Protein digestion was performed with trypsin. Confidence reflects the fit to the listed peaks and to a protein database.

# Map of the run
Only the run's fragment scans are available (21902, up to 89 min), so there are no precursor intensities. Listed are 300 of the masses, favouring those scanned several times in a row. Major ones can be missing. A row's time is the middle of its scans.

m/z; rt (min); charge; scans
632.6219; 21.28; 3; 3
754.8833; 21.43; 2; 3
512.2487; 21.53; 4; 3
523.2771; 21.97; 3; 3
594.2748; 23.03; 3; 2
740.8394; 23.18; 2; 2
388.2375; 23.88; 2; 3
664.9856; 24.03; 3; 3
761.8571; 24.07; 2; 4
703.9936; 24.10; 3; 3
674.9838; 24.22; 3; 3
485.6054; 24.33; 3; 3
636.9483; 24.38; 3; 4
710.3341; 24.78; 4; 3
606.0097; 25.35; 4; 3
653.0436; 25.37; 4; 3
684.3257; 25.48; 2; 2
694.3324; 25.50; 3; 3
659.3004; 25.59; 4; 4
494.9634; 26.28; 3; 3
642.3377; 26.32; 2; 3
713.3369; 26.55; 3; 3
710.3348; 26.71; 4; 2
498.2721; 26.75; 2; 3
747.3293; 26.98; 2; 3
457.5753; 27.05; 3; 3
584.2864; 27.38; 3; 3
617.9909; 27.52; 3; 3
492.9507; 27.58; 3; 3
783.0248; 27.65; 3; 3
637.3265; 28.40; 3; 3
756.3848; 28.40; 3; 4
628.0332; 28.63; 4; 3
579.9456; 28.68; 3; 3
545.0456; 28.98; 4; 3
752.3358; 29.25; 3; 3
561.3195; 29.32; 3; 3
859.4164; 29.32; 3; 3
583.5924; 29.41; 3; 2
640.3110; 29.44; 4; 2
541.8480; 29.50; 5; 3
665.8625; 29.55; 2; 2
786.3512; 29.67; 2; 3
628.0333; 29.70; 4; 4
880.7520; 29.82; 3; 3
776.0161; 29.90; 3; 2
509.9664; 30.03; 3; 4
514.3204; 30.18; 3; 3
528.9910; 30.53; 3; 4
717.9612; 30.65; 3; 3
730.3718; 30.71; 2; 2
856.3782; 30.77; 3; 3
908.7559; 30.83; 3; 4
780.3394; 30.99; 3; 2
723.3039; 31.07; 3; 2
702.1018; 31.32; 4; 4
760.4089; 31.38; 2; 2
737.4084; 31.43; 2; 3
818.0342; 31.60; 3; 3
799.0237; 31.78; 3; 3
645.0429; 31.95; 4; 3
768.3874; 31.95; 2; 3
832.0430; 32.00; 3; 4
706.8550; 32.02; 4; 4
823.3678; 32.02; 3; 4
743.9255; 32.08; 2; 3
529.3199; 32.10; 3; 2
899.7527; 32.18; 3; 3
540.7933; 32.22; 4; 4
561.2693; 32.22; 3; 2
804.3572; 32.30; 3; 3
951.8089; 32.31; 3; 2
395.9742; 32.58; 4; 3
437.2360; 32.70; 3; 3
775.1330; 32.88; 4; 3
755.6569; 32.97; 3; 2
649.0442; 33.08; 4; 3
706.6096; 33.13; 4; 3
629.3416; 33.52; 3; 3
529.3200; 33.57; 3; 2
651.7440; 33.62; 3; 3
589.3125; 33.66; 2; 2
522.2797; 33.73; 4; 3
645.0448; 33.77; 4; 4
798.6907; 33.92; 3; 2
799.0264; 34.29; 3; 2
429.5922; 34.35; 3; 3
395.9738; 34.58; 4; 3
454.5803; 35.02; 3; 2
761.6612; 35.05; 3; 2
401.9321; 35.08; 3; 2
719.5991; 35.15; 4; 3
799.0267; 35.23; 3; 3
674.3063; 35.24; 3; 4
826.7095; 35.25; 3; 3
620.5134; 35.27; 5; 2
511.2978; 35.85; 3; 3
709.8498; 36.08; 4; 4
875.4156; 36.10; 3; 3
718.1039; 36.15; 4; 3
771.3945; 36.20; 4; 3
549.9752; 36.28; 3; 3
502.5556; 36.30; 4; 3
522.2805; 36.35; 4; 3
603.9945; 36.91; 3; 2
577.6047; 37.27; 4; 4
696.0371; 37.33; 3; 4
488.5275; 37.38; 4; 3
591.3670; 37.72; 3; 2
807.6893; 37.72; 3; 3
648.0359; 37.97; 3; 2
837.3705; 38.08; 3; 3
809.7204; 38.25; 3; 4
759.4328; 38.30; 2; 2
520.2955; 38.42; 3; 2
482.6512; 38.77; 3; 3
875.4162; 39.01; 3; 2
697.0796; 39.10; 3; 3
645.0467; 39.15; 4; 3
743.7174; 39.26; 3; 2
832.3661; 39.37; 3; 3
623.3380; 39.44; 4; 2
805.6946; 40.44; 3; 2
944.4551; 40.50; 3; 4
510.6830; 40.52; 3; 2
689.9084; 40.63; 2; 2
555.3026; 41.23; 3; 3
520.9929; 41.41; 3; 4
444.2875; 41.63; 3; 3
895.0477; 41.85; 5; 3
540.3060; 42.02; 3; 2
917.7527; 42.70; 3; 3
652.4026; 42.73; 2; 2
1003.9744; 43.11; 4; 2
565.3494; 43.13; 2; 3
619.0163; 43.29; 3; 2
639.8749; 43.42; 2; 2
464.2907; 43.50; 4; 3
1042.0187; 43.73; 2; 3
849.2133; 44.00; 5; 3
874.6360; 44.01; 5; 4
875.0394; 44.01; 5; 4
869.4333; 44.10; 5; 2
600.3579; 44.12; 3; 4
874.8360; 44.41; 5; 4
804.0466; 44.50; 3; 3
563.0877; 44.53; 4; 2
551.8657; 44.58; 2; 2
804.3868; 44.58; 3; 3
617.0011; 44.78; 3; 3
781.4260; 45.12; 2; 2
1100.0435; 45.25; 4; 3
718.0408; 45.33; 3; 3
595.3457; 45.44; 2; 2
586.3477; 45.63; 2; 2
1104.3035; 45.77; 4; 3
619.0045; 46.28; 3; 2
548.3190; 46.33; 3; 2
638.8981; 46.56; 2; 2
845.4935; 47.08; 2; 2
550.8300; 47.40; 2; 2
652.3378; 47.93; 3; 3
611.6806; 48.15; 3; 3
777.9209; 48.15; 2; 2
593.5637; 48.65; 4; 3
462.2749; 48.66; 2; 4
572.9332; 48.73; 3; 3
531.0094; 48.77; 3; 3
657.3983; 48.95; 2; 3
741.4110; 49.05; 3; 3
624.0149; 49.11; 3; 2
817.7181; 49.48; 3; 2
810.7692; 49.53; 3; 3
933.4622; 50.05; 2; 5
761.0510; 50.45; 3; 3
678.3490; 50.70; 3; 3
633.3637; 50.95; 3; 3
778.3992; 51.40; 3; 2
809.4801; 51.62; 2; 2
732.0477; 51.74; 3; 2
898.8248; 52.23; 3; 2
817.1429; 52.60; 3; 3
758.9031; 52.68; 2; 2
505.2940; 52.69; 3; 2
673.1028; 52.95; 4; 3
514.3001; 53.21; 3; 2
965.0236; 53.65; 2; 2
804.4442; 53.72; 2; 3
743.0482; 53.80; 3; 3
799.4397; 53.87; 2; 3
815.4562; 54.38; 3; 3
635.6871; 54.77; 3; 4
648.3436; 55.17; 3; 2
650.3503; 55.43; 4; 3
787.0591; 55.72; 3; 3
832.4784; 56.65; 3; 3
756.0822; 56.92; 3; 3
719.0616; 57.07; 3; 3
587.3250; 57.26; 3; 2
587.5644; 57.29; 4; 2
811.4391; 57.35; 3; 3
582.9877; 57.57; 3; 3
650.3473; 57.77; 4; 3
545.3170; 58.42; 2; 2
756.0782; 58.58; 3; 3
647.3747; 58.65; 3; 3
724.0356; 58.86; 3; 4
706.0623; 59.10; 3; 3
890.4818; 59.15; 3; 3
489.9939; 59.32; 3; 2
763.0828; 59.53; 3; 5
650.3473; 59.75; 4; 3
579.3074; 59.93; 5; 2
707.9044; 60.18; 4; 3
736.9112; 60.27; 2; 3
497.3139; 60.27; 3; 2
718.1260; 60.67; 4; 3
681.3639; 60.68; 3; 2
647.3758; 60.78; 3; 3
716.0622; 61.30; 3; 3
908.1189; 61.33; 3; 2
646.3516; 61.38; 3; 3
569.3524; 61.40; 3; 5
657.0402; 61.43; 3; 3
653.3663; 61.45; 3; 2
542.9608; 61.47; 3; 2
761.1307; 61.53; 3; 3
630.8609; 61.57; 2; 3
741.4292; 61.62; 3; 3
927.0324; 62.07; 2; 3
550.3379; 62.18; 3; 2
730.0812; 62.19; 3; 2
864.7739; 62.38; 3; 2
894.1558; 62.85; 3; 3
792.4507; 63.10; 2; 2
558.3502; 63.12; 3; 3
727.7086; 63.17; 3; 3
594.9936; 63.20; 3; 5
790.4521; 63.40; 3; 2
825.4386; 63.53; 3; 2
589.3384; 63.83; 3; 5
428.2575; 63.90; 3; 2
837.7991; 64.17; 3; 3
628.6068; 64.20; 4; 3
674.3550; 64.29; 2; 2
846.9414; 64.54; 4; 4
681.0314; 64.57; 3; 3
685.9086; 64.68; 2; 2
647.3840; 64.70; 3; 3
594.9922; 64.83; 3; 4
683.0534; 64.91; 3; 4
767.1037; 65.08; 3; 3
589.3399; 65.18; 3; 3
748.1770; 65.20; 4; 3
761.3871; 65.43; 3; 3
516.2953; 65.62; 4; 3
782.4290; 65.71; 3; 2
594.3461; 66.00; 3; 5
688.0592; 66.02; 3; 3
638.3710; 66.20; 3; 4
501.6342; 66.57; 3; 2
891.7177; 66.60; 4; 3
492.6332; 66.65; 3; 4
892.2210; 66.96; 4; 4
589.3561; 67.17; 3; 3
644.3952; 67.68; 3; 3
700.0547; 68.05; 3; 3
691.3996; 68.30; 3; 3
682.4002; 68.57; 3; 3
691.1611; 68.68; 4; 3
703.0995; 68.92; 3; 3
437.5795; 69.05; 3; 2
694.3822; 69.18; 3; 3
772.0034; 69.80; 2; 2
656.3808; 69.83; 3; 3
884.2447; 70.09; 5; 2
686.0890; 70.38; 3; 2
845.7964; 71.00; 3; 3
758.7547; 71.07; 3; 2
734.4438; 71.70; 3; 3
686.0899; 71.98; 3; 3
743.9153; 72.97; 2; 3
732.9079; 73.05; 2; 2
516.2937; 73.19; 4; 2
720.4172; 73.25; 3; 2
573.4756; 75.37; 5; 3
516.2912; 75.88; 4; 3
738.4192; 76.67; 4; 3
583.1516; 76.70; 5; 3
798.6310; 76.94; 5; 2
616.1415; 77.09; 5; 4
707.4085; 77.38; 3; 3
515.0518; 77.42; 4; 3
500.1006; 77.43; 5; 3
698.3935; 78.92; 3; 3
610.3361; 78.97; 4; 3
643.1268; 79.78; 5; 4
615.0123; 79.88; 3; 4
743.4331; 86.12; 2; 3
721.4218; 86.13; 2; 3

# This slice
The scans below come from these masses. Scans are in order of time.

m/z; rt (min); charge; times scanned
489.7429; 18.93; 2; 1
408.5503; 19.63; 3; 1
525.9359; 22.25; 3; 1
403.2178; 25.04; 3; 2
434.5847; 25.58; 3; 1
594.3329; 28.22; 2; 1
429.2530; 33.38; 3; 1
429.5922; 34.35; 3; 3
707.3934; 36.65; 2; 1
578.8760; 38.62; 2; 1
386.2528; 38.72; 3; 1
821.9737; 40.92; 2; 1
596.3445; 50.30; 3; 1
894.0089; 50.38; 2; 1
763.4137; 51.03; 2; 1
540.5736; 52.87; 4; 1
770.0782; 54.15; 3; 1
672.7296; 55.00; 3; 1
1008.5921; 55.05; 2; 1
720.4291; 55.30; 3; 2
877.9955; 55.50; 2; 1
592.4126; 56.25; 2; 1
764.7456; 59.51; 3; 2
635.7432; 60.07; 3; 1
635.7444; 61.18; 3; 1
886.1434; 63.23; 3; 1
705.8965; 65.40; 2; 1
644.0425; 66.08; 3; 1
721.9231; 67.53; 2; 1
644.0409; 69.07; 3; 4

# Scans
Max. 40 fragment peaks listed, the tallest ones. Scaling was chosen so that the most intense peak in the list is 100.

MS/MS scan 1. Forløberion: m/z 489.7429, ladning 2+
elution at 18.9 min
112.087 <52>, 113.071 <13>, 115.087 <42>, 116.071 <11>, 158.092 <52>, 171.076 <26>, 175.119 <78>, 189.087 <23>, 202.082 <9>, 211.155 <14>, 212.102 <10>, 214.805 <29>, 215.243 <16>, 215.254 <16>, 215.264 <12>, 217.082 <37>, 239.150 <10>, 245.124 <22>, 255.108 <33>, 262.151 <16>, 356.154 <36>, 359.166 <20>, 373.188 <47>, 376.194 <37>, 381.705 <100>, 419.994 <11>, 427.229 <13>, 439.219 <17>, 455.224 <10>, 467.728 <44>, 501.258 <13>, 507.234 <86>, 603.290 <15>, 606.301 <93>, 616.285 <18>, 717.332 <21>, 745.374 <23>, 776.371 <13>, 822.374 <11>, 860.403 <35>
Assignment: TDRVMNSR
ID confidence: confident, 99%
Peak identities:
y6^2 381.705
y5 606.301
y4 507.234
y1 175.119
imm R-NH3 112.087
y1-NH3 158.092
b3 373.188
b2 217.082
y3 376.194
b3-NH3 356.154
y7-NH3 860.403
y6-NH3 745.374
a2 189.087
y2-NH3 245.124
b6 717.332
b6^2 359.166
y7^2 439.219
y2 262.151
b5 603.290
internal RVMN 501.258
b4-NH3 455.224
internal NS 202.082

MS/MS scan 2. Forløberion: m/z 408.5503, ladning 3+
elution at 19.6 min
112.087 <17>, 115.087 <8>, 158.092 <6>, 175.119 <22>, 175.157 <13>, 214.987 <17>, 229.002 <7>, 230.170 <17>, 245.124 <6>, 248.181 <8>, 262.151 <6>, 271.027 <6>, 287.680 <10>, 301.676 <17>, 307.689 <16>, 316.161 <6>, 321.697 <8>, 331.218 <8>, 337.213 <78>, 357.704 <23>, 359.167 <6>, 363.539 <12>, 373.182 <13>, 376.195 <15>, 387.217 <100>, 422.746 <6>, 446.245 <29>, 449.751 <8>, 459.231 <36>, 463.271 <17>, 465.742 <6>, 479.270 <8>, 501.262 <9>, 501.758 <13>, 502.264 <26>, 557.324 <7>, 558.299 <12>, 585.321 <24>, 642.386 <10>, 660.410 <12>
Against scan 1, this peptide measures about 245.16 Da heavier. Shared peaks include that scan's y1, y2 and y3.
Assignment: (tmt)-TDRVM(ox)NSR
ID confidence: confident, 99%
Peak identities:
precursor-CH4SO^3 387.217
y4-CH4SO 459.231
b2 446.245
b3-NH3 585.321
y1 175.119
cleaved tag 230.170
b3^2 301.676
imm R-NH3 112.087
y3 376.195
y5-CH4SO 558.299
b1 331.218
y1-NH3 158.092
y2 262.151
y3-NH3 359.167
y2-NH3 245.124

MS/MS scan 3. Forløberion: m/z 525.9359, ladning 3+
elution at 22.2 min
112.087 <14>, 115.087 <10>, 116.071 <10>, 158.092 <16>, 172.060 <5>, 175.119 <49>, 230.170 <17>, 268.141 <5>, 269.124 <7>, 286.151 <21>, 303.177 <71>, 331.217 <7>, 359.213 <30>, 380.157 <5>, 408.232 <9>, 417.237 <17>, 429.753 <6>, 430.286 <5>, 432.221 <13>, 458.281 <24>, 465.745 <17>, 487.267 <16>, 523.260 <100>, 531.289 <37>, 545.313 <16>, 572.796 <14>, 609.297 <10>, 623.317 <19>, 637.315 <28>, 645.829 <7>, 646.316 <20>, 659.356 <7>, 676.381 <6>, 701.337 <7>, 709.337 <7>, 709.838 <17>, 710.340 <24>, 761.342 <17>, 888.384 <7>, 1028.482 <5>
Assignment: (tmt)-EVSNRDDVEQR
ID confidence: confident, 99%
Peak identities:
b7^2 523.260
y2 303.177
y1 175.119
y4 531.289
b1 359.213
b9^2 637.315
b2 458.281
y2-NH3 286.151
y5 646.316
y6 761.342
b6^2 465.745
cleaved tag 230.170
y1-NH3 158.092
b3 545.313
b8^2 572.796
imm R-NH3 112.087
y3 432.221
y10^2 609.297
b5^2 408.232
b4 659.356
a1 331.217
a2 430.286
b7-NH3 1028.482

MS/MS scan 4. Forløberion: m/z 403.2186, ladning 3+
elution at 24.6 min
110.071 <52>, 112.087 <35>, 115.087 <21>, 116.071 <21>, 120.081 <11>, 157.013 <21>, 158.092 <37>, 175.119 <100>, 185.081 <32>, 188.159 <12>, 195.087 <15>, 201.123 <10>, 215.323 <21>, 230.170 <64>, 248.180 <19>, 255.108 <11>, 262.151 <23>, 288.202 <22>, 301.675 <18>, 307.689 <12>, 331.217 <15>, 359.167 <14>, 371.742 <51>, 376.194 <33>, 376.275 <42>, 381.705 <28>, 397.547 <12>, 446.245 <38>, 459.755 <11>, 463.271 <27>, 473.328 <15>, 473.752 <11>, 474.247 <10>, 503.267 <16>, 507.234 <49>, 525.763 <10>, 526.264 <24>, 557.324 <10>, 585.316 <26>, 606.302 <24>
Against scan 1, the neutral mass is about 229.16 Da heavier. Shared peaks include scan 1's y1, y2, y3, y4, y5 and y6^2. Moved by the same mass, divided by the ion's charge: scan 1's b2 to 446.245, b6^2 to 473.752.
Assignment: (tmt)-TDRVMNSR
ID confidence: confident, 99%
Peak identities:
y1 175.119
cleaved tag 230.170
y4 507.234
b2 446.245
y1-NH3 158.092
imm R-NH3 112.087
y3 376.194
y6^2 381.705
b3-NH3 585.316
y5 606.302
y2 262.151
b3^2 301.675
b1 331.217
y3-NH3 359.167
precursor-NH3^3 397.547
b6^2 473.752

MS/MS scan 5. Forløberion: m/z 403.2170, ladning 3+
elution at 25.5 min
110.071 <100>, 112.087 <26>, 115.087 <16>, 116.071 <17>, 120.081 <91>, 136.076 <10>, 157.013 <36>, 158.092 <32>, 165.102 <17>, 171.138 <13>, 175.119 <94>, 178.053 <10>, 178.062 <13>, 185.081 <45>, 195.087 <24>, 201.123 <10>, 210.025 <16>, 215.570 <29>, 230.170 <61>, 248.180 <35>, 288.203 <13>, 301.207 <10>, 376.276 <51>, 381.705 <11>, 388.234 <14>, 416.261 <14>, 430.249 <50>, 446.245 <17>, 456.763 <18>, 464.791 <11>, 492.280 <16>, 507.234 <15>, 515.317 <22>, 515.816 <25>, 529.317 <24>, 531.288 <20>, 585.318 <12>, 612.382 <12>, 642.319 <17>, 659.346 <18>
Same precursor as scan 4. Shared peaks include that scan's b2, y1, y4 and y6^2.
Assignment: (tmt)-TDRVMNSR
ID confidence: probable, 90%
Peak identities:
y1 175.119
cleaved tag 230.170
y1-NH3 158.092
imm R-NH3 112.087
b2 446.245
y4 507.234
b3-NH3 585.318
y6^2 381.705

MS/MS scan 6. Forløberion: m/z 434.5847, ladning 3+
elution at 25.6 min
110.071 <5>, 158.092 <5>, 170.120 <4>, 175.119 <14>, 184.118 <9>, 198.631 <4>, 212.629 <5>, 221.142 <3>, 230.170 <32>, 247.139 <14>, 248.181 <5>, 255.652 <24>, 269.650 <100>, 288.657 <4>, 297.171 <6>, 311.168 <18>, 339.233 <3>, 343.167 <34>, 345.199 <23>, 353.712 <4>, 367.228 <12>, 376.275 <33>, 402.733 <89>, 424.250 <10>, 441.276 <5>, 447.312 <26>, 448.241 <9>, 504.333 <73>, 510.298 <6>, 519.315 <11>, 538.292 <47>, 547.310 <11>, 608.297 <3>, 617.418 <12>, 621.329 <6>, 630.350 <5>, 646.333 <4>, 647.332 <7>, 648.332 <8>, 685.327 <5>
Assignment: (tmt)-HGNM(ox)LGAK(tmt)
ID confidence: confident, 99%
Peak identities:
b3^2 269.650
y3 504.333
b3 538.292
b4^2 343.167
y1 376.275
cleaved tag 230.170
y2 447.312
y4 617.418
b1 367.228
b2 424.250
b1^2 184.118
b4-CH4SO 621.329
a3 510.298
imm H 110.071
b4 685.327
b2^2 212.629
a1 339.233

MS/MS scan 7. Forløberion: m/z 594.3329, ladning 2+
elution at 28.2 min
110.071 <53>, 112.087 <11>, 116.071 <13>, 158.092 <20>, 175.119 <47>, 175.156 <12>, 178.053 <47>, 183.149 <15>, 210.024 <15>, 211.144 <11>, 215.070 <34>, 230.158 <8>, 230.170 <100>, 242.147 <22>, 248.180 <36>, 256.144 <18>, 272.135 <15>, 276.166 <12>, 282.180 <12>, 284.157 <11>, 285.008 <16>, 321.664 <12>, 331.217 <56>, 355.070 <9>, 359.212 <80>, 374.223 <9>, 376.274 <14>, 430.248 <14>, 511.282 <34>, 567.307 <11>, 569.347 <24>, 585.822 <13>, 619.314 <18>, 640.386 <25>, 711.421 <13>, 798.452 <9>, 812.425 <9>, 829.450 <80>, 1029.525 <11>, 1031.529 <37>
Assignment: (tmt)-EPIAASTNR
ID confidence: confident, 99%
Peak identities:
cleaved tag 230.170
b1 359.212
y8 829.450
a1 331.217
y1 175.119
b4 640.386
b3 569.347
y1-NH3 158.092
y6 619.314
internal PI-CO 183.149
y2-NH3 272.135
precursor-NH3^2 585.822
b5 711.421
internal PIA 282.180
imm R-NH3 112.087
internal PI 211.144
y8-NH3 812.425
b6 798.452

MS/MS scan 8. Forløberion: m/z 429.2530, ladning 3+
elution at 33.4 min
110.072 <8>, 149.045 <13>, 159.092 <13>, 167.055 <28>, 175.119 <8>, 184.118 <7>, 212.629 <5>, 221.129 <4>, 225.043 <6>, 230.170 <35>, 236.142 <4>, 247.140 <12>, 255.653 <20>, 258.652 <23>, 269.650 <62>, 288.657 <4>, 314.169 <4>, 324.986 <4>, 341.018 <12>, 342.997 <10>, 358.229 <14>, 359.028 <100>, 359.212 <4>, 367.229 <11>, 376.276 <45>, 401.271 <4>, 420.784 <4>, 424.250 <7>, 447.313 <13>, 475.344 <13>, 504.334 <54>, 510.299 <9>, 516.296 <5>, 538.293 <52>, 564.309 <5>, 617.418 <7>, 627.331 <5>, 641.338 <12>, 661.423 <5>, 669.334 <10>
Compared with scan 6, this peptide measures about 16.00 Da lighter. Recurring here: that scan's b2, b2^2, b3, b3^2, y1, y2, y3 and y4. Moved by the same mass: scan 6's b4 to 669.334.
Assignment: (tmt)-HGNMLGAK(tmt)
ID confidence: confident, 99%
Peak identities:
b3^2 269.650
y3 504.334
b3 538.293
y1 376.276
cleaved tag 230.170
y2 447.313
a4 641.338
b1 367.229
b4 669.334
a3 510.299
imm H 110.072
b1^2 184.118
b2 424.250
y4 617.418
b2^2 212.629

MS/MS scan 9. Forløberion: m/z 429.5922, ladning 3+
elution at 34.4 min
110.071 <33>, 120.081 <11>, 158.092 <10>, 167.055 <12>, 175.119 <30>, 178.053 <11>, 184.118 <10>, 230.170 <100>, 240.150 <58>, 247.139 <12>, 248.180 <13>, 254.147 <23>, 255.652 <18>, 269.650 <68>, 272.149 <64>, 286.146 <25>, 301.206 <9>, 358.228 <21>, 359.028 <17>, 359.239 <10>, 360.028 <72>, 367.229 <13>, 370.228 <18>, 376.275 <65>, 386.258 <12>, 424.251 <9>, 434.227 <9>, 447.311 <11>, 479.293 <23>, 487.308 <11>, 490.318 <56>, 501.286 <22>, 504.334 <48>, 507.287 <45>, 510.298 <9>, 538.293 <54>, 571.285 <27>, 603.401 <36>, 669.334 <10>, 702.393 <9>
Assignment: (tmt)-HGNMLGAK(tmt) via the M+1 peak
ID confidence: probable, 90%
Peak identities:
cleaved tag 230.170
b3^2 269.650
y1 376.275
b3 538.293
y3 504.334
imm H 110.071
b1 367.229
y2 447.311
y3-NH3 487.308
b4 669.334
b1^2 184.118
b2 424.251
a3 510.298

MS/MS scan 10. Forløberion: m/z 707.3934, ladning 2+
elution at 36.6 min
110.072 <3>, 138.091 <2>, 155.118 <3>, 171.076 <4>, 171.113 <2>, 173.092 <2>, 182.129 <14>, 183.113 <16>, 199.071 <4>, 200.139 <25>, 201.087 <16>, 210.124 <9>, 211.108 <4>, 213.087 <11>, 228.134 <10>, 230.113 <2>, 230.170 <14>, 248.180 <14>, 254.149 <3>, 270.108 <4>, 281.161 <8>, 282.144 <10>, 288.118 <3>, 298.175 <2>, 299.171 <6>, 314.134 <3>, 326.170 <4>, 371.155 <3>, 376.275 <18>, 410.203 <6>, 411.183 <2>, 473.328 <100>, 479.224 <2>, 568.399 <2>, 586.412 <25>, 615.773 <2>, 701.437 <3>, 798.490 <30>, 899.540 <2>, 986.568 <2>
Assignment: QVAESTPDIPK(tmt)
ID confidence: confident, 99%
Peak identities:
y2 473.328
y5 798.490
y3 586.412
a2 200.139
y1 376.275
internal AE 201.087
cleaved tag 230.170
internal PD 213.087
b2 228.134
b3-NH3 282.144
b2-H2O 210.124
b3-H2O 281.161
b4-H2O 410.203
b3 299.171
internal AES-H2O 270.108
b2-NH3 211.108
internal PDI 326.170
internal AES 288.118
y4 701.437
internal TPD 314.134
y7 986.568
internal AE-CO 173.092
internal VA 171.113
y3-H2O 568.399
y6 899.540
b4-NH3 411.183

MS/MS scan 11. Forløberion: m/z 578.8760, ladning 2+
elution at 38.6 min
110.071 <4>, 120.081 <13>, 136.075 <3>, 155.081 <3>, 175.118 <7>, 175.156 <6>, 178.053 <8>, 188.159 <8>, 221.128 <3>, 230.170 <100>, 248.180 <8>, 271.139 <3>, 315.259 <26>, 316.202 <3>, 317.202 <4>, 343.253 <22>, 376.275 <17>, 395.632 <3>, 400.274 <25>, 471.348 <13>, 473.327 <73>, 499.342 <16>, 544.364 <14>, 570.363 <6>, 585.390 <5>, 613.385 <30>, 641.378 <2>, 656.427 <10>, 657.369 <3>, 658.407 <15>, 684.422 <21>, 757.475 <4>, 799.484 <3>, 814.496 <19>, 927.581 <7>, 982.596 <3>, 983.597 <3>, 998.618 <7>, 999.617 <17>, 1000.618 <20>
Assignment: (tmt)-IGVNAPK(tmt)
ID confidence: confident, 99%
Peak identities:
cleaved tag 230.170
y2 473.327
b4 613.385
a1 315.259
b2 400.274
b1 343.253
b5 684.422
y6 814.496
y1 376.275
b3 499.342
y4 658.407
y3 544.364
a3 471.348
a5 656.427
precursor-NH3^2 570.363
a4 585.390
y5 757.475
internal GVN 271.139
y4-NH3 641.378

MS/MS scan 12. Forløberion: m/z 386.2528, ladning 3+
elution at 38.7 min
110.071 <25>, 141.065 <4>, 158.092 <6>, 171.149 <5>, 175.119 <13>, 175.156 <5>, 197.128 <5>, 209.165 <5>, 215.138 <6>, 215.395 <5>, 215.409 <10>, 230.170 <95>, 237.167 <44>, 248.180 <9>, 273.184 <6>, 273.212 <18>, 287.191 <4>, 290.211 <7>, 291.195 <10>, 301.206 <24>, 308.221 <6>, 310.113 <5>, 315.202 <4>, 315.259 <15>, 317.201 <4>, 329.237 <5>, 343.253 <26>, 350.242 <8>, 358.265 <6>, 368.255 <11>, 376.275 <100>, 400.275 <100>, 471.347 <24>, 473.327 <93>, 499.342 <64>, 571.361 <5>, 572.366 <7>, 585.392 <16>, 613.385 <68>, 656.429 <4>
The same neutral mass as scan 11, in a different charge state and at about the same time. Shared peaks include that scan's b1, b2, b3, b4, y1 and y2.
Assignment: (tmt)-IGVNAPK(tmt)
ID confidence: confident, 98%
Peak identities:
b2 400.275
y1 376.275
cleaved tag 230.170
y2 473.327
b4 613.385
b3 499.342
y2^2 237.167
b1 343.253
a3 471.347
a4 585.392
a1 315.259
y1-H2O 358.265

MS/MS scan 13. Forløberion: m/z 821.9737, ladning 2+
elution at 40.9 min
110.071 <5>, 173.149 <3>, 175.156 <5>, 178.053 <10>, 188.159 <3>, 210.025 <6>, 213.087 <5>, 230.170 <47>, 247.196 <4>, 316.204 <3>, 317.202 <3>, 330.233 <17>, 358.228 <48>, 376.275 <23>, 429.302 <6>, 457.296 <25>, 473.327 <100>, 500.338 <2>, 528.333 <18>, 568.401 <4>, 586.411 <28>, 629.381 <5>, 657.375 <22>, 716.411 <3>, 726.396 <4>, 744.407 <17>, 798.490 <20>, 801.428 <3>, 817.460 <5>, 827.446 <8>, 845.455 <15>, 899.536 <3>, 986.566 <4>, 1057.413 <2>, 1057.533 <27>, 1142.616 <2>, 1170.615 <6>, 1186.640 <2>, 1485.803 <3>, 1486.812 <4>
Compared with scan 10, this peptide measures about 229.16 Da heavier. Recurring here: that scan's y1, y2, y3, y5, y6 and y7. Moved by the same mass: that scan's b2 to 457.296, b3 to 528.333.
Assignment: (tmt)-QVAESTPDIPK(tmt)
ID confidence: confident, 99%
Peak identities:
y2 473.327
b1 358.228
cleaved tag 230.170
y3 586.411
b8 1057.533
b2 457.296
y1 376.275
b4 657.375
y5 798.490
b3 528.333
b5 744.407
a1 330.233
b6 845.455
b6-H2O 827.446
a2 429.302
b9 1170.615
a6 817.460
internal PD 213.087
a4 629.381
b5-H2O 726.396
y3-H2O 568.401
y7 986.566
y6 899.536
a5 716.411
a9 1142.616
y9 1186.640
a3 500.338

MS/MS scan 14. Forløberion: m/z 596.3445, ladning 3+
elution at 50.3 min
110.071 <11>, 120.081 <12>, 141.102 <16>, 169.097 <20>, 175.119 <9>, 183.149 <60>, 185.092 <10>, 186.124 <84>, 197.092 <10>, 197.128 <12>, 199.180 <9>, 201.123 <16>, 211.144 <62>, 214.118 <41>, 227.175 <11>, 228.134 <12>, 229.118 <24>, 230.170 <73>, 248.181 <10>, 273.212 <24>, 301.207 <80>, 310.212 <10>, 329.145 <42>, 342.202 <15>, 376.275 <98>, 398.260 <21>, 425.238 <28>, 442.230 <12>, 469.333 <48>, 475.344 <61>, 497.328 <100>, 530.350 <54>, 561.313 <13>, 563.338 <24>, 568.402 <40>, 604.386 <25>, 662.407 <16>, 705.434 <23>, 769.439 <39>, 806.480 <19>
Assignment: NVDIILNAQTTEVK(tmt)
ID confidence: confident, 99%
Peak identities:
y1 376.275
a2 186.124
cleaved tag 230.170
y2 475.344
b3 329.145
b2 214.118
y3 604.386
y4 705.434
y5 806.480
internal DII 342.202
b4 442.230
b2-NH3 197.092

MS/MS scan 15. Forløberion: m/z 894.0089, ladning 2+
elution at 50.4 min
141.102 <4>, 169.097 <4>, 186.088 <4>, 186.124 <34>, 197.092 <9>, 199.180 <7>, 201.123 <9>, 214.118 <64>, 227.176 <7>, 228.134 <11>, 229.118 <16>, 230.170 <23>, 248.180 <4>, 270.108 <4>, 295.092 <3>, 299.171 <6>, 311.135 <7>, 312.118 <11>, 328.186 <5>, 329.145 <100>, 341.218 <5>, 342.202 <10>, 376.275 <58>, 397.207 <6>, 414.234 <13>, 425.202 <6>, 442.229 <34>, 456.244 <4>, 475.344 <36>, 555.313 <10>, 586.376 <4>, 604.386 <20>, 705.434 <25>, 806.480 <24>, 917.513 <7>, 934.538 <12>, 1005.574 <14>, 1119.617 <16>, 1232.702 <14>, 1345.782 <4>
The same neutral mass as scan 14, at another charge and at about the same time. Recurring here: scan 14's b2, b3, b4, y1, y2, y3, y4 and y5.
Assignment: NVDIILNAQTTEVK(tmt)
ID confidence: confident, 99%
Peak identities:
b3 329.145
b2 214.118
y1 376.275
y2 475.344
b4 442.229
a2 186.124
y4 705.434
y5 806.480
cleaved tag 230.170
y3 604.386
internal DI 229.118
y8 1119.617
y7 1005.574
y9 1232.702
a4 414.234
y6 934.538
internal LN 228.134
b3-NH3 312.118
internal DII 342.202
b5 555.313
internal DI-CO 201.123
b2-NH3 197.092
internal II 227.176
y6-NH3 917.513
internal II-CO 199.180
b3-H2O 311.135
internal LNA 299.171
b4-NH3 425.202
internal ILN 341.218
internal VDI 328.186
y10 1345.782
y3-H2O 586.376
internal NA 186.088

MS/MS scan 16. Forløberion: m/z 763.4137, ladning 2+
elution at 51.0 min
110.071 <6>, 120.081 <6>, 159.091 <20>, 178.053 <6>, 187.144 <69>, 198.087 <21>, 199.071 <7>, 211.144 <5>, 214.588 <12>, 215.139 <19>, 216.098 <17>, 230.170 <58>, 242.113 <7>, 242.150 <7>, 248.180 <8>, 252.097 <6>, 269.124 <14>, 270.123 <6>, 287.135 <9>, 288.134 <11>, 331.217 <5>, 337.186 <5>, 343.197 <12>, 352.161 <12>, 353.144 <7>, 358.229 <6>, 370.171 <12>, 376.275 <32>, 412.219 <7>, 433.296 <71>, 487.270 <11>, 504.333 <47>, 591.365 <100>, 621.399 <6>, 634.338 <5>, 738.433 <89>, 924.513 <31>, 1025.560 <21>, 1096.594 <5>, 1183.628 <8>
Assignment: TIQSATWFSAGK(tmt)
ID confidence: confident, 99%
Peak identities:
y4 591.365
y5 738.433
y2 433.296
a2 187.144
cleaved tag 230.170
y3 504.333
y1 376.275
y6 924.513
internal QS-H2O 198.087
y7 1025.560
imm W 159.091
b2 215.139
internal QS 216.098
internal QSA-H2O 269.124
b3 343.197
internal TW 288.134
internal QSA 287.135
y9 1183.628
b4-H2O 412.219
internal IQ 242.150
internal TW-H2O 270.123
imm F 120.081
y8 1096.594

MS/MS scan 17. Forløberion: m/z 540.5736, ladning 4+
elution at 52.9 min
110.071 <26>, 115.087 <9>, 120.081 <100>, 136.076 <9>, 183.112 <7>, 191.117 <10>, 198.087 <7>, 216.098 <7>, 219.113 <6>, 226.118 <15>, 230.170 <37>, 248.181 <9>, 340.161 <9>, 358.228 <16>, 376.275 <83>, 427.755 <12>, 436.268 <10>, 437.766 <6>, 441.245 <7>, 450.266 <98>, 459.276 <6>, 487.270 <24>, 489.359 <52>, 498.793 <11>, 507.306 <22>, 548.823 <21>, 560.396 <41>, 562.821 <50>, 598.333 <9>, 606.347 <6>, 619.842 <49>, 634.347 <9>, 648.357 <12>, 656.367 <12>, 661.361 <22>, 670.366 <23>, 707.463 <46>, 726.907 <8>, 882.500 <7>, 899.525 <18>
Assignment: (tmt)-RQAVTNPQNTLFAIK(tmt)
ID confidence: confident, 99%
Peak identities:
imm F 120.081
b6^2 450.266
y1 376.275
y2 489.359
b8^2 562.821
b9^2 619.842
y4 707.463
y3 560.396
cleaved tag 230.170
b10^2 670.366
b10-H2O^2 661.361
b6 899.525
internal PQ 226.118
b7^2 498.793
internal FA-CO 191.117
internal NPQ 340.161
b11^2 726.907
internal TN-H2O 198.087
b6-NH3 882.500
internal TN 216.098
internal FA 219.113

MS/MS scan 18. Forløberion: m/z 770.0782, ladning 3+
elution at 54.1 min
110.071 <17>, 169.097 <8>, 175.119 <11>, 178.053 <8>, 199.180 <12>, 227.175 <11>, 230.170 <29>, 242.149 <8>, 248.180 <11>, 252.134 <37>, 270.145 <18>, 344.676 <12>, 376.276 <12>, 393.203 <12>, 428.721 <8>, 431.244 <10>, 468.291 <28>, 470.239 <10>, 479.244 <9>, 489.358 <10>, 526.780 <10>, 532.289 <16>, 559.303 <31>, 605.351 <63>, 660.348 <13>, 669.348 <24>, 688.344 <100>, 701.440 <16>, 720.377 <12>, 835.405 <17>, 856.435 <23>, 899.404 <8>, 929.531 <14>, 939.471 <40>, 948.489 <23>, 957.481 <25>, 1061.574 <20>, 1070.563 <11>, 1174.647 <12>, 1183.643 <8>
Assignment: (tmt)-SNQEPATILLIDDHPM(ox)LR
ID confidence: confident, 99%
Peak identities:
b4 688.344
y5-CH4SO 605.351
b7-H2O 939.471
internal PAT-H2O 252.134
b3 559.303
cleaved tag 230.170
y4-CH4SO 468.291
b7 957.481
y5 669.348
b6 856.435
y8-CH4SO 948.489
y9-CH4SO 1061.574
internal PAT 270.145
y7-CH4SO 835.405
imm H 110.071
y4 532.289
a4 660.348
y6-CH4SO 720.377
internal IL-CO 199.180
y10-CH4SO 1174.647
b8 1070.563
internal IL 227.175
y1 175.119
b2 431.244
y7 899.404
b9 1183.643
internal PA 169.097

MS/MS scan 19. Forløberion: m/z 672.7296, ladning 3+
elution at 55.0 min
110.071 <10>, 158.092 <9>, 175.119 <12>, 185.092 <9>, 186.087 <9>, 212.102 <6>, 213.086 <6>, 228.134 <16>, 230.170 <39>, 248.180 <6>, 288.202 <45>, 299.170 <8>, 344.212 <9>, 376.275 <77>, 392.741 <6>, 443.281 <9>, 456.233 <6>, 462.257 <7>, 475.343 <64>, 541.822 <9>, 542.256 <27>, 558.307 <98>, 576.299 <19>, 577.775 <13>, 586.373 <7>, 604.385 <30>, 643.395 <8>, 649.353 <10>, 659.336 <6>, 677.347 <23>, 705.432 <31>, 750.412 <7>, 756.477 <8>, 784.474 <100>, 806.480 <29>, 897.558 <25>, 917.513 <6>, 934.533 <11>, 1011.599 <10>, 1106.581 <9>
Compared with scan 14, this peptide measures about 229.16 Da heavier. Shared peaks include that scan's y1, y2, y3, y4 and y5. Shifted by that mass: that scan's b2 to 443.281, b3 to 558.307.
Assignment: (tmt)-NVDIILNAQTTEVK(tmt)
ID confidence: confident, 99%
Peak identities:
b5 784.474
b3 558.307
y1 376.275
y2 475.343
cleaved tag 230.170
y4 705.432
y3 604.385
y5 806.480
b6 897.558
internal LN 228.134
y6 934.533
b7 1011.599
b1 344.212
internal NA 186.087
b2 443.281
internal NA-CO 158.092
a5 756.477
internal LNA 299.170
y3-H2O 586.373
y6-NH3 917.513
Probable co-eluting peptide: (tmt)-TMNTPHGDAITVFDLR [z=3] - y1 175.119, y2 288.202, b2 462.257, b3 576.299, b4 677.347, y6 750.412, y10 1106.581

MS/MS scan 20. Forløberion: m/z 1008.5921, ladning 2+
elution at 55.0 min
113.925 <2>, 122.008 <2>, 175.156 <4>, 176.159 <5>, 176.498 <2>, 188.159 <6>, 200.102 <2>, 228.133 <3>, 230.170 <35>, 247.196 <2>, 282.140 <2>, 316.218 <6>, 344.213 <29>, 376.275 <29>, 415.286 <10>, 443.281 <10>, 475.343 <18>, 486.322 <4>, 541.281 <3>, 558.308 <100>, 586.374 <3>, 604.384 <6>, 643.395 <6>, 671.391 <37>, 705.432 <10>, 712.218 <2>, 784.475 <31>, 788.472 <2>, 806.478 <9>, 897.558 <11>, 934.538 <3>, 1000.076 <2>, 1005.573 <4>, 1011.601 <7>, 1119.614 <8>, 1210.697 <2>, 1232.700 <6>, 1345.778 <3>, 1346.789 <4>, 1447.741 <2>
The same neutral mass as scan 19, in a different charge state and at about the same time. Shared peaks include scan 19's b6, b7, y1, y2, y3, y4, y5 and y6.
Assignment: (tmt)-NVDIILNAQTTEVK(tmt)
ID confidence: confident, 99%
Peak identities:
b3 558.308
b4 671.391
cleaved tag 230.170
b5 784.475
b1 344.213
y1 376.275
y2 475.343
b6 897.558
b2 443.281
a2 415.286
y4 705.432
y5 806.478
y8 1119.614
b7 1011.601
a1 316.218
y9 1232.700
a4 643.395
y3 604.384
y7 1005.573
y10 isotope 1346.789
y6 934.538
y10 1345.778
b3-NH3 541.281
internal LN 228.133
y3-H2O 586.374
y5-H2O 788.472
b9 1210.697
precursor-NH3^2 1000.076
internal AQ 200.102

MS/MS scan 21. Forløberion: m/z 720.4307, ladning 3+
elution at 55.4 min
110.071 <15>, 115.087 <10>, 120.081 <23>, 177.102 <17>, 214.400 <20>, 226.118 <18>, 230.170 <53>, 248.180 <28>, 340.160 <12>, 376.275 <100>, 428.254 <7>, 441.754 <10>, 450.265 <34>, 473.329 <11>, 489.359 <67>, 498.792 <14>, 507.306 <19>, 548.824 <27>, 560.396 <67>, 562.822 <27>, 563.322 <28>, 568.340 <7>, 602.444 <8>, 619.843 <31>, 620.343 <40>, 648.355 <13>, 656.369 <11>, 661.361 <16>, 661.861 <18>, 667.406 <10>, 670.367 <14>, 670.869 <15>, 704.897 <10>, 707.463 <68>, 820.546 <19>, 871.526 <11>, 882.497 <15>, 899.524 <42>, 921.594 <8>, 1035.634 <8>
The same neutral mass as scan 17, at another charge, but 3 min later. The peaks in common include scan 17's b7^2, b8^2, b9^2, b10^2, y1, y2, y3 and y4.
Assignment: (tmt)-RQAVTNPQNTLFAIK(tmt)
ID confidence: confident, 99%
Peak identities:
y1 376.275
y4 707.463
y3 560.396
y2 489.359
cleaved tag 230.170
b6 899.524
b9^2 isotope 620.343
b6^2 450.265
b9^2 619.843
b8^2 isotope 563.322
b8^2 562.822
imm F 120.081
y5 820.546
internal PQ 226.118
b10-H2O^2 isotope 661.861
b10-H2O^2 661.361
b10^2 isotope 670.869
b6-NH3 882.497
b7^2 498.792
b10^2 670.367
internal NPQ 340.160
a6 871.526
b4-NH3 667.406
b6-NH3^2 441.754
y7 1035.634
y6 921.594
b3-NH3 568.340

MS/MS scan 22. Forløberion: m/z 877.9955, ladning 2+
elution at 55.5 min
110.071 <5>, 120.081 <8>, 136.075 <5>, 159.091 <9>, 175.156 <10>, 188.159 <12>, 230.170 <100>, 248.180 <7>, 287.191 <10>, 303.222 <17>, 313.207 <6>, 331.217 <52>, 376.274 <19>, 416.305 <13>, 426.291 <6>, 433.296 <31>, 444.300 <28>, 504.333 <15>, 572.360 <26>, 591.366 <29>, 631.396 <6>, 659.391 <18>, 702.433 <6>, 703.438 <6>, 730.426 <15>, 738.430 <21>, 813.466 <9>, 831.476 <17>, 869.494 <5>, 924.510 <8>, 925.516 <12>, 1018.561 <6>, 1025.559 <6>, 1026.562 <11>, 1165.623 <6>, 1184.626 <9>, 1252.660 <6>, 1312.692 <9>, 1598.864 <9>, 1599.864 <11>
Against scan 16, the neutral mass is about 229.16 Da heavier. Recurring here: scan 16's y1, y2, y3, y4, y5, y6 and y7. Moved by the same mass: that scan's b2 to 444.300, b3 to 572.360.
Assignment: (tmt)-TIQSATWFSAGK(tmt)
ID confidence: confident, 99%
Peak identities:
cleaved tag 230.170
b1 331.217
y2 433.296
y4 591.366
b2 444.300
b3 572.360
y5 738.430
y1 376.274
b4 659.391
a1 303.222
b6 831.476
y3 504.333
b5 730.426
a2 416.305
b6-H2O 813.466
imm W 159.091
y6 924.510
imm F 120.081
y7 1025.559
b2-H2O 426.291
a5 702.433
a4 631.396
y9-H2O 1165.623

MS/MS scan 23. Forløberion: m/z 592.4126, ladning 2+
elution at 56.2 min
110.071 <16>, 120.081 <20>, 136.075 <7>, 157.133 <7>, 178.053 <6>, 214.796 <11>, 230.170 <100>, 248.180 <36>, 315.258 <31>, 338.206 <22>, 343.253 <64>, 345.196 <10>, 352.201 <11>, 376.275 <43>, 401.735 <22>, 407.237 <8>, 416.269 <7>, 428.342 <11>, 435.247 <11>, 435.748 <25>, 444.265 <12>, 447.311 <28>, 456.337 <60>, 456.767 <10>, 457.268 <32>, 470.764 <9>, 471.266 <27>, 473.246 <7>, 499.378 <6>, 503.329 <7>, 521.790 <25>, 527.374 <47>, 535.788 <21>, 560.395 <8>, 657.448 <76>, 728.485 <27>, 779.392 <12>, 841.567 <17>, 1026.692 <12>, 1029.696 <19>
Assignment: (tmt)-LLAPLAK(tmt)
ID confidence: confident, 99%
Peak identities:
cleaved tag 230.170
y4 657.448
b1 343.253
b2 456.337
b3 527.374
y1 376.275
a1 315.258
y2 447.311
y5 728.485
y6 841.567
a2 428.342
y3 560.395
a3 499.378

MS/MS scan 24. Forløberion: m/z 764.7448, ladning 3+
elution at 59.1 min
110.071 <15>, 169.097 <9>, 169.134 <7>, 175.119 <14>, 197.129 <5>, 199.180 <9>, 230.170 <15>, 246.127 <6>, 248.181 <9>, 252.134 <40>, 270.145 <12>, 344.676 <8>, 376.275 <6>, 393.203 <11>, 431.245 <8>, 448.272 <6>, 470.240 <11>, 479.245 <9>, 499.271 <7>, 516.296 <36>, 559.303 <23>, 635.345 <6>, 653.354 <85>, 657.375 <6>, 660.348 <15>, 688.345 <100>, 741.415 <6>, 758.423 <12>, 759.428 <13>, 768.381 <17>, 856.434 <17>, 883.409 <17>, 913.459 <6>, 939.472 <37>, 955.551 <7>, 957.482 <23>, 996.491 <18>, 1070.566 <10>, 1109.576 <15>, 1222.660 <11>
Against scan 18, the neutral mass is about 16.00 Da lighter. The peaks in common include that scan's b2, b3, b4, b6, b7, b8 and y1. Moved by the same mass: scan 18's y4 to 516.296, y5 to 653.354, y7 to 883.409.
Assignment: (tmt)-SNQEPATILLIDDHPMLR
ID confidence: confident, 99%
Peak identities:
b4 688.345
y5 653.354
internal PAT-H2O 252.134
b7-H2O 939.472
y4 516.296
b3 559.303
b7 957.482
y8 996.491
y6 768.381
y7 883.409
b6 856.434
y9 1109.576
cleaved tag 230.170
a4 660.348
imm H 110.071
y1 175.119
internal PAT 270.145
y10 1222.660
b8 1070.566
internal HPML 479.245
internal PA 169.097
b2 431.245
y4-NH3 499.271

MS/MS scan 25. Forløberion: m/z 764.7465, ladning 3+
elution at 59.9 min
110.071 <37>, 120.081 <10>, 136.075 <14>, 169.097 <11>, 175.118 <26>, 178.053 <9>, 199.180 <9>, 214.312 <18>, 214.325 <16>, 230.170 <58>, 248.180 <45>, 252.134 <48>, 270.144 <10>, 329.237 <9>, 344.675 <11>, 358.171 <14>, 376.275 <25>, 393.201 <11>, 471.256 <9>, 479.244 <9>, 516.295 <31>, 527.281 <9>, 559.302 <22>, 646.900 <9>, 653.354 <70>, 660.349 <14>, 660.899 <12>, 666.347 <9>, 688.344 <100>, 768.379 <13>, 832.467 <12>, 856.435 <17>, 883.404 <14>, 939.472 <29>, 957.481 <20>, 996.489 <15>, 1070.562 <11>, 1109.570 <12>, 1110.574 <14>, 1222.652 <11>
The same precursor as scan 24. Recurring here: scan 24's y1, y4, y5, y6, y7, y8, y9 and y10.
Assignment: (tmt)-SNQEPATILLIDDHPMLR
ID confidence: confident, 99%
Peak identities:
b4 688.344
y5 653.354
cleaved tag 230.170
internal PAT-H2O 252.134
imm H 110.071
y4 516.295
b7-H2O 939.472
y1 175.118
b3 559.302
b7 957.481
b6 856.435
y8 996.489
y9 isotope 1110.574
y7 883.404
a4 660.349
y6 768.379
y9 1109.570
b8 1070.562
internal PA 169.097
y10 1222.652
internal PAT 270.144
internal HPML 479.244

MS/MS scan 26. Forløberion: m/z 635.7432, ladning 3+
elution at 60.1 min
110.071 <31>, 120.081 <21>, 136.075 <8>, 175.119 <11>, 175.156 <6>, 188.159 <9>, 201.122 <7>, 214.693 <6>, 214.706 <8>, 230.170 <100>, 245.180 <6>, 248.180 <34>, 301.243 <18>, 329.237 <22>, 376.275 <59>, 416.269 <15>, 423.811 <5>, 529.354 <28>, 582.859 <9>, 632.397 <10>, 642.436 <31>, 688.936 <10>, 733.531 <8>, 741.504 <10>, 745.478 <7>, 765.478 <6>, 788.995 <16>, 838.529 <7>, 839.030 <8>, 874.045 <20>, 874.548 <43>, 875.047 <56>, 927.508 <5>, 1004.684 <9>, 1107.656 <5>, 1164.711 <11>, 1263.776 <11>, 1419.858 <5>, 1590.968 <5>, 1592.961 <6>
Assignment: (tmt)-VSLIVC(cam)SALK(tmt)K(tmt)
ID confidence: confident, 99%
Peak identities:
cleaved tag 230.170
y1 376.275
b4 642.436
b3 529.354
b1 329.237
a1 301.243
y10^2 788.995
b2 416.269
y6 1164.711
y7 1263.776
b5 741.504
y8^2 688.936
y7^2 632.397
y6^2 582.859
y5 1004.684
y2 733.531
internal SL 201.122
y9^2 745.478
b10^2 765.478
y3^2 423.811

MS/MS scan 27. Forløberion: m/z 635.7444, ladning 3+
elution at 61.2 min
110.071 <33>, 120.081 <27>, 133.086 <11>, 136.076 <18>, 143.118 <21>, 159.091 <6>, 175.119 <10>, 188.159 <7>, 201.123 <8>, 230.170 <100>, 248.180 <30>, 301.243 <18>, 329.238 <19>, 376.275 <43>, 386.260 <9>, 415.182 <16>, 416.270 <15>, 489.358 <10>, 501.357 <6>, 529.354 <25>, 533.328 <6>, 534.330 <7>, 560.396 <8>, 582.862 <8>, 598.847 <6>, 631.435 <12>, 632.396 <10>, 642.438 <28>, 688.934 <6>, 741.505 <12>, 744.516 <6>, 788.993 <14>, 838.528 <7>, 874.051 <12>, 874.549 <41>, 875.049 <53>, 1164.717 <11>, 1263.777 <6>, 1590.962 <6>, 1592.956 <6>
The same precursor as scan 26. The peaks in common include scan 26's b5, y1, y6, y6^2, y7, y7^2, y8^2 and y10^2.
Assignment: (tmt)-VSLIVC(cam)SALK(tmt)K(tmt)
ID confidence: confident, 98%
Peak identities:
cleaved tag 230.170
y1 376.275
b4 642.438
b3 529.354
b1 329.238
a1 301.243
b2 416.270
y10^2 788.993
b5 741.505
y6 1164.717
y7^2 632.396
y6^2 582.862
y8^2 688.934
y7 1263.777
a3 501.357

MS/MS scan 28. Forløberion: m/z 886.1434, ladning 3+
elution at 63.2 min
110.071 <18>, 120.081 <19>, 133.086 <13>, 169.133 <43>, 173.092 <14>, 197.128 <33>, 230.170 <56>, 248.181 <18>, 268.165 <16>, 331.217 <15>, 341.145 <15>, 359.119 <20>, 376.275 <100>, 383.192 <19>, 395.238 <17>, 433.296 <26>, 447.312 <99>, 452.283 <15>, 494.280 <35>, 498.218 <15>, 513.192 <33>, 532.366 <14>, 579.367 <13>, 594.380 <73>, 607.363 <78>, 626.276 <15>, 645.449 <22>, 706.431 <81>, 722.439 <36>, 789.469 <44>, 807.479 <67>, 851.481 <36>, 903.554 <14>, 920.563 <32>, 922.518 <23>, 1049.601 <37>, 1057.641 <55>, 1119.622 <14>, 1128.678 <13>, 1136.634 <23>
Assignment: (tmt)-TYLVTLESPVADDTAEQFAK(tmt)
ID confidence: confident, 99%
Peak identities:
y1 376.275
y2 447.312
b4 706.431
b3 607.363
y3 594.380
b5 807.479
cleaved tag 230.170
b5-H2O 789.469
internal PV-CO 169.133
b7 1049.601
y4 722.439
y5 851.481
b2 494.280
internal PV 197.128
b6 920.563
b8 1136.634
y6 922.518
internal PVAD 383.192
imm F 120.081
internal PVA 268.165
b1 331.217
internal PVADD 498.218
internal TA 173.092
a3 579.367

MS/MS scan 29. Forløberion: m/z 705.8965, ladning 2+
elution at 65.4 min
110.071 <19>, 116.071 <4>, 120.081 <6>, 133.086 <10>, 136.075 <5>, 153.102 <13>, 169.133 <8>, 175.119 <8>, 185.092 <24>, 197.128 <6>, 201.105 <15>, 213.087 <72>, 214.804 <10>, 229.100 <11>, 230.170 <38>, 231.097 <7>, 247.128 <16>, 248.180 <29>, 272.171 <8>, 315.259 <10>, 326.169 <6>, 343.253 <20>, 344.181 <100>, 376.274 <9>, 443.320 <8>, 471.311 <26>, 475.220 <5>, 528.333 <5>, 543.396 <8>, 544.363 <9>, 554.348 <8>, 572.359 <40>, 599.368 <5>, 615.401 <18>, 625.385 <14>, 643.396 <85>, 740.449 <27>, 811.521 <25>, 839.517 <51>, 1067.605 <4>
Assignment: (tmt)-LQTAPVPMPDL
ID confidence: confident, 99%
Peak identities:
y3 344.181
b4 643.396
internal PD 213.087
b6 839.517
b3 572.359
cleaved tag 230.170
b5 740.449
b2 471.311
a6 811.521
internal PD-CO 185.092
b1 343.253
a4 615.401
y2 247.128
internal PM-CO 201.105
b4-H2O 625.385
internal PM 229.100
a1 315.259
a3 544.363
a2 443.320
b3-H2O 554.348
internal PV-CO 169.133
y3-H2O 326.169
internal PV 197.128
y4 475.220
b8 1067.605

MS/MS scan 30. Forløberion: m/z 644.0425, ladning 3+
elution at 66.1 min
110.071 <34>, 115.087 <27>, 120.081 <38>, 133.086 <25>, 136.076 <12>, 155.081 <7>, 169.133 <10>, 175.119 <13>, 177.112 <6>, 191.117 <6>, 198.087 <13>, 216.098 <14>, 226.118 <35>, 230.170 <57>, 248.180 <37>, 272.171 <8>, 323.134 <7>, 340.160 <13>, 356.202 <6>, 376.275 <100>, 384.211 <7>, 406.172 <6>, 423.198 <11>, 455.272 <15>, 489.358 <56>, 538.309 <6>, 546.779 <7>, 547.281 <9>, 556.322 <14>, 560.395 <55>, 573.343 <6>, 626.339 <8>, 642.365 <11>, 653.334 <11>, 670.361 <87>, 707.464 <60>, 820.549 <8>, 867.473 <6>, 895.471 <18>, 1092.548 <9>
Relative to scan 17, this peptide measures about 229.16 Da lighter. Recurring here: that scan's y1, y2, y3 and y4. Moved by the same mass, divided by the ion's charge: scan 17's b6 to 670.361, b7^2 to 384.211.
Assignment: RQAVTNPQNTLFAIK(tmt)
ID confidence: confident, 99%
Peak identities:
y1 376.275
b6 670.361
y4 707.464
cleaved tag 230.170
y2 489.358
y3 560.395
imm F 120.081
internal PQ 226.118
b8 895.471
b4 455.272
internal TN 216.098
b5 556.322
internal NPQ 340.160
internal TN-H2O 198.087
b6-NH3 653.334
a6 642.365
b10-H2O 1092.548
b10-H2O^2 isotope 547.281
y5 820.549
b7^2 384.211
b10-H2O^2 546.779
y8-H2O^2 573.343
b5-H2O 538.309
a8 867.473
b3 356.202

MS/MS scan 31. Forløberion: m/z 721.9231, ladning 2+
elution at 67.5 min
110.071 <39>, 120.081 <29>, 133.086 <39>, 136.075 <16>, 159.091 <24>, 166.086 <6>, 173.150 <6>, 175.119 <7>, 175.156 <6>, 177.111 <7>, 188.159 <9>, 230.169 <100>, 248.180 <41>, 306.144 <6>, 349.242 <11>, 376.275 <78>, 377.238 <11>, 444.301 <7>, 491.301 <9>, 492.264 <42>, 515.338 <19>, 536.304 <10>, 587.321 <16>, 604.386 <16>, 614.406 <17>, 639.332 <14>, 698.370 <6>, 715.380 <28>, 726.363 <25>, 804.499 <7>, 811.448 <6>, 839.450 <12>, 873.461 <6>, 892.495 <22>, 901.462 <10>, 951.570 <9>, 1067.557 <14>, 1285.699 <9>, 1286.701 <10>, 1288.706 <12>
Assignment: (tmt)-FDFSILDK(tmt)
ID confidence: probable, 90%
Peak identities:
cleaved tag 230.169
y1 376.275
b2 492.264
imm F 120.081
b4 726.363
y3 604.386
b3 639.332
b7 1067.557
b5 839.450
b1 377.238
a1 349.242
y2 491.301
y6 951.570
y5 804.499
a5 811.448
a4 698.370

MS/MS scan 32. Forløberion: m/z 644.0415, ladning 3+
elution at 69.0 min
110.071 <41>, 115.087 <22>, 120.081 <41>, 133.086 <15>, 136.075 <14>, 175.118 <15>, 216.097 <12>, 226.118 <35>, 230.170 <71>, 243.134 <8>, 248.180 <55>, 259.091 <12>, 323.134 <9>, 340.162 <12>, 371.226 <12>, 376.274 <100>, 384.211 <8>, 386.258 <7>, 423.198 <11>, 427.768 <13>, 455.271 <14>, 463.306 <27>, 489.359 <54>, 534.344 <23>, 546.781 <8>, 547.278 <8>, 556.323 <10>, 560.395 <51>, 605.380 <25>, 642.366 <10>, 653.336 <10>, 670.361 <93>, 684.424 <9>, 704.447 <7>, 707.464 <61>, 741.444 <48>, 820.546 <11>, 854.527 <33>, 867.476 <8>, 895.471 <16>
The same precursor as scan 30, but 3 min later. Shared peaks include that scan's b6, b7^2, b8, y1, y2, y3, y4 and y5.
Assignment: RQAVTNPQNTLFAIK(tmt)
ID confidence: confident, 99%
Peak identities:
y1 376.274
b6 670.361
cleaved tag 230.170
y4 707.464
y2 489.359
y3 560.395
imm F 120.081
internal PQ 226.118
b8 895.471
b4 455.271
internal TN 216.097
internal NPQ 340.162
y5 820.546
a6 642.366
b5 556.323
b6-NH3 653.336
b7^2 384.211
a8 867.476
b10-H2O^2 isotope 547.278
b10-H2O^2 546.781

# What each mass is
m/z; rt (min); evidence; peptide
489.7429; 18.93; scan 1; TDRVMNSR
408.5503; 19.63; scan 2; (tmt)-TDRVM(ox)NSR
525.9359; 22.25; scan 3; (tmt)-EVSNRDDVEQR
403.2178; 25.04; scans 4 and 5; (tmt)-TDRVMNSR
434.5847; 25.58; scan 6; (tmt)-HGNM(ox)LGAK(tmt)
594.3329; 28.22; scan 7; (tmt)-EPIAASTNR
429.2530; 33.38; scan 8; (tmt)-HGNMLGAK(tmt)
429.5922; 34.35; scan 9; (tmt)-HGNMLGAK(tmt) via the M+1 peak
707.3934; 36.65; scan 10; QVAESTPDIPK(tmt)
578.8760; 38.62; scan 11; (tmt)-IGVNAPK(tmt)
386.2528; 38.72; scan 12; (tmt)-IGVNAPK(tmt)
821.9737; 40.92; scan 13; (tmt)-QVAESTPDIPK(tmt)
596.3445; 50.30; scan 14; NVDIILNAQTTEVK(tmt)
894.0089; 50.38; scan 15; NVDIILNAQTTEVK(tmt)
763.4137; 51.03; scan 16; TIQSATWFSAGK(tmt)
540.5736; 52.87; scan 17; (tmt)-RQAVTNPQNTLFAIK(tmt)
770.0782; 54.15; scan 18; (tmt)-SNQEPATILLIDDHPM(ox)LR
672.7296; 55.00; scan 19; (tmt)-NVDIILNAQTTEVK(tmt)
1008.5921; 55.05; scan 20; (tmt)-NVDIILNAQTTEVK(tmt)
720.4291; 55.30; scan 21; (tmt)-RQAVTNPQNTLFAIK(tmt)
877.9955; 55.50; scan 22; (tmt)-TIQSATWFSAGK(tmt)
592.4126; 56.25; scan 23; (tmt)-LLAPLAK(tmt)
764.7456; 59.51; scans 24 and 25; (tmt)-SNQEPATILLIDDHPMLR
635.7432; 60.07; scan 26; (tmt)-VSLIVC(cam)SALK(tmt)K(tmt)
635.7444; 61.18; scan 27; (tmt)-VSLIVC(cam)SALK(tmt)K(tmt)
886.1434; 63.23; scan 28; (tmt)-TYLVTLESPVADDTAEQFAK(tmt)
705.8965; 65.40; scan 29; (tmt)-LQTAPVPMPDL
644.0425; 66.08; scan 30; RQAVTNPQNTLFAIK(tmt)
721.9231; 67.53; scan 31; (tmt)-FDFSILDK(tmt)
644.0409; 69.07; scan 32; RQAVTNPQNTLFAIK(tmt)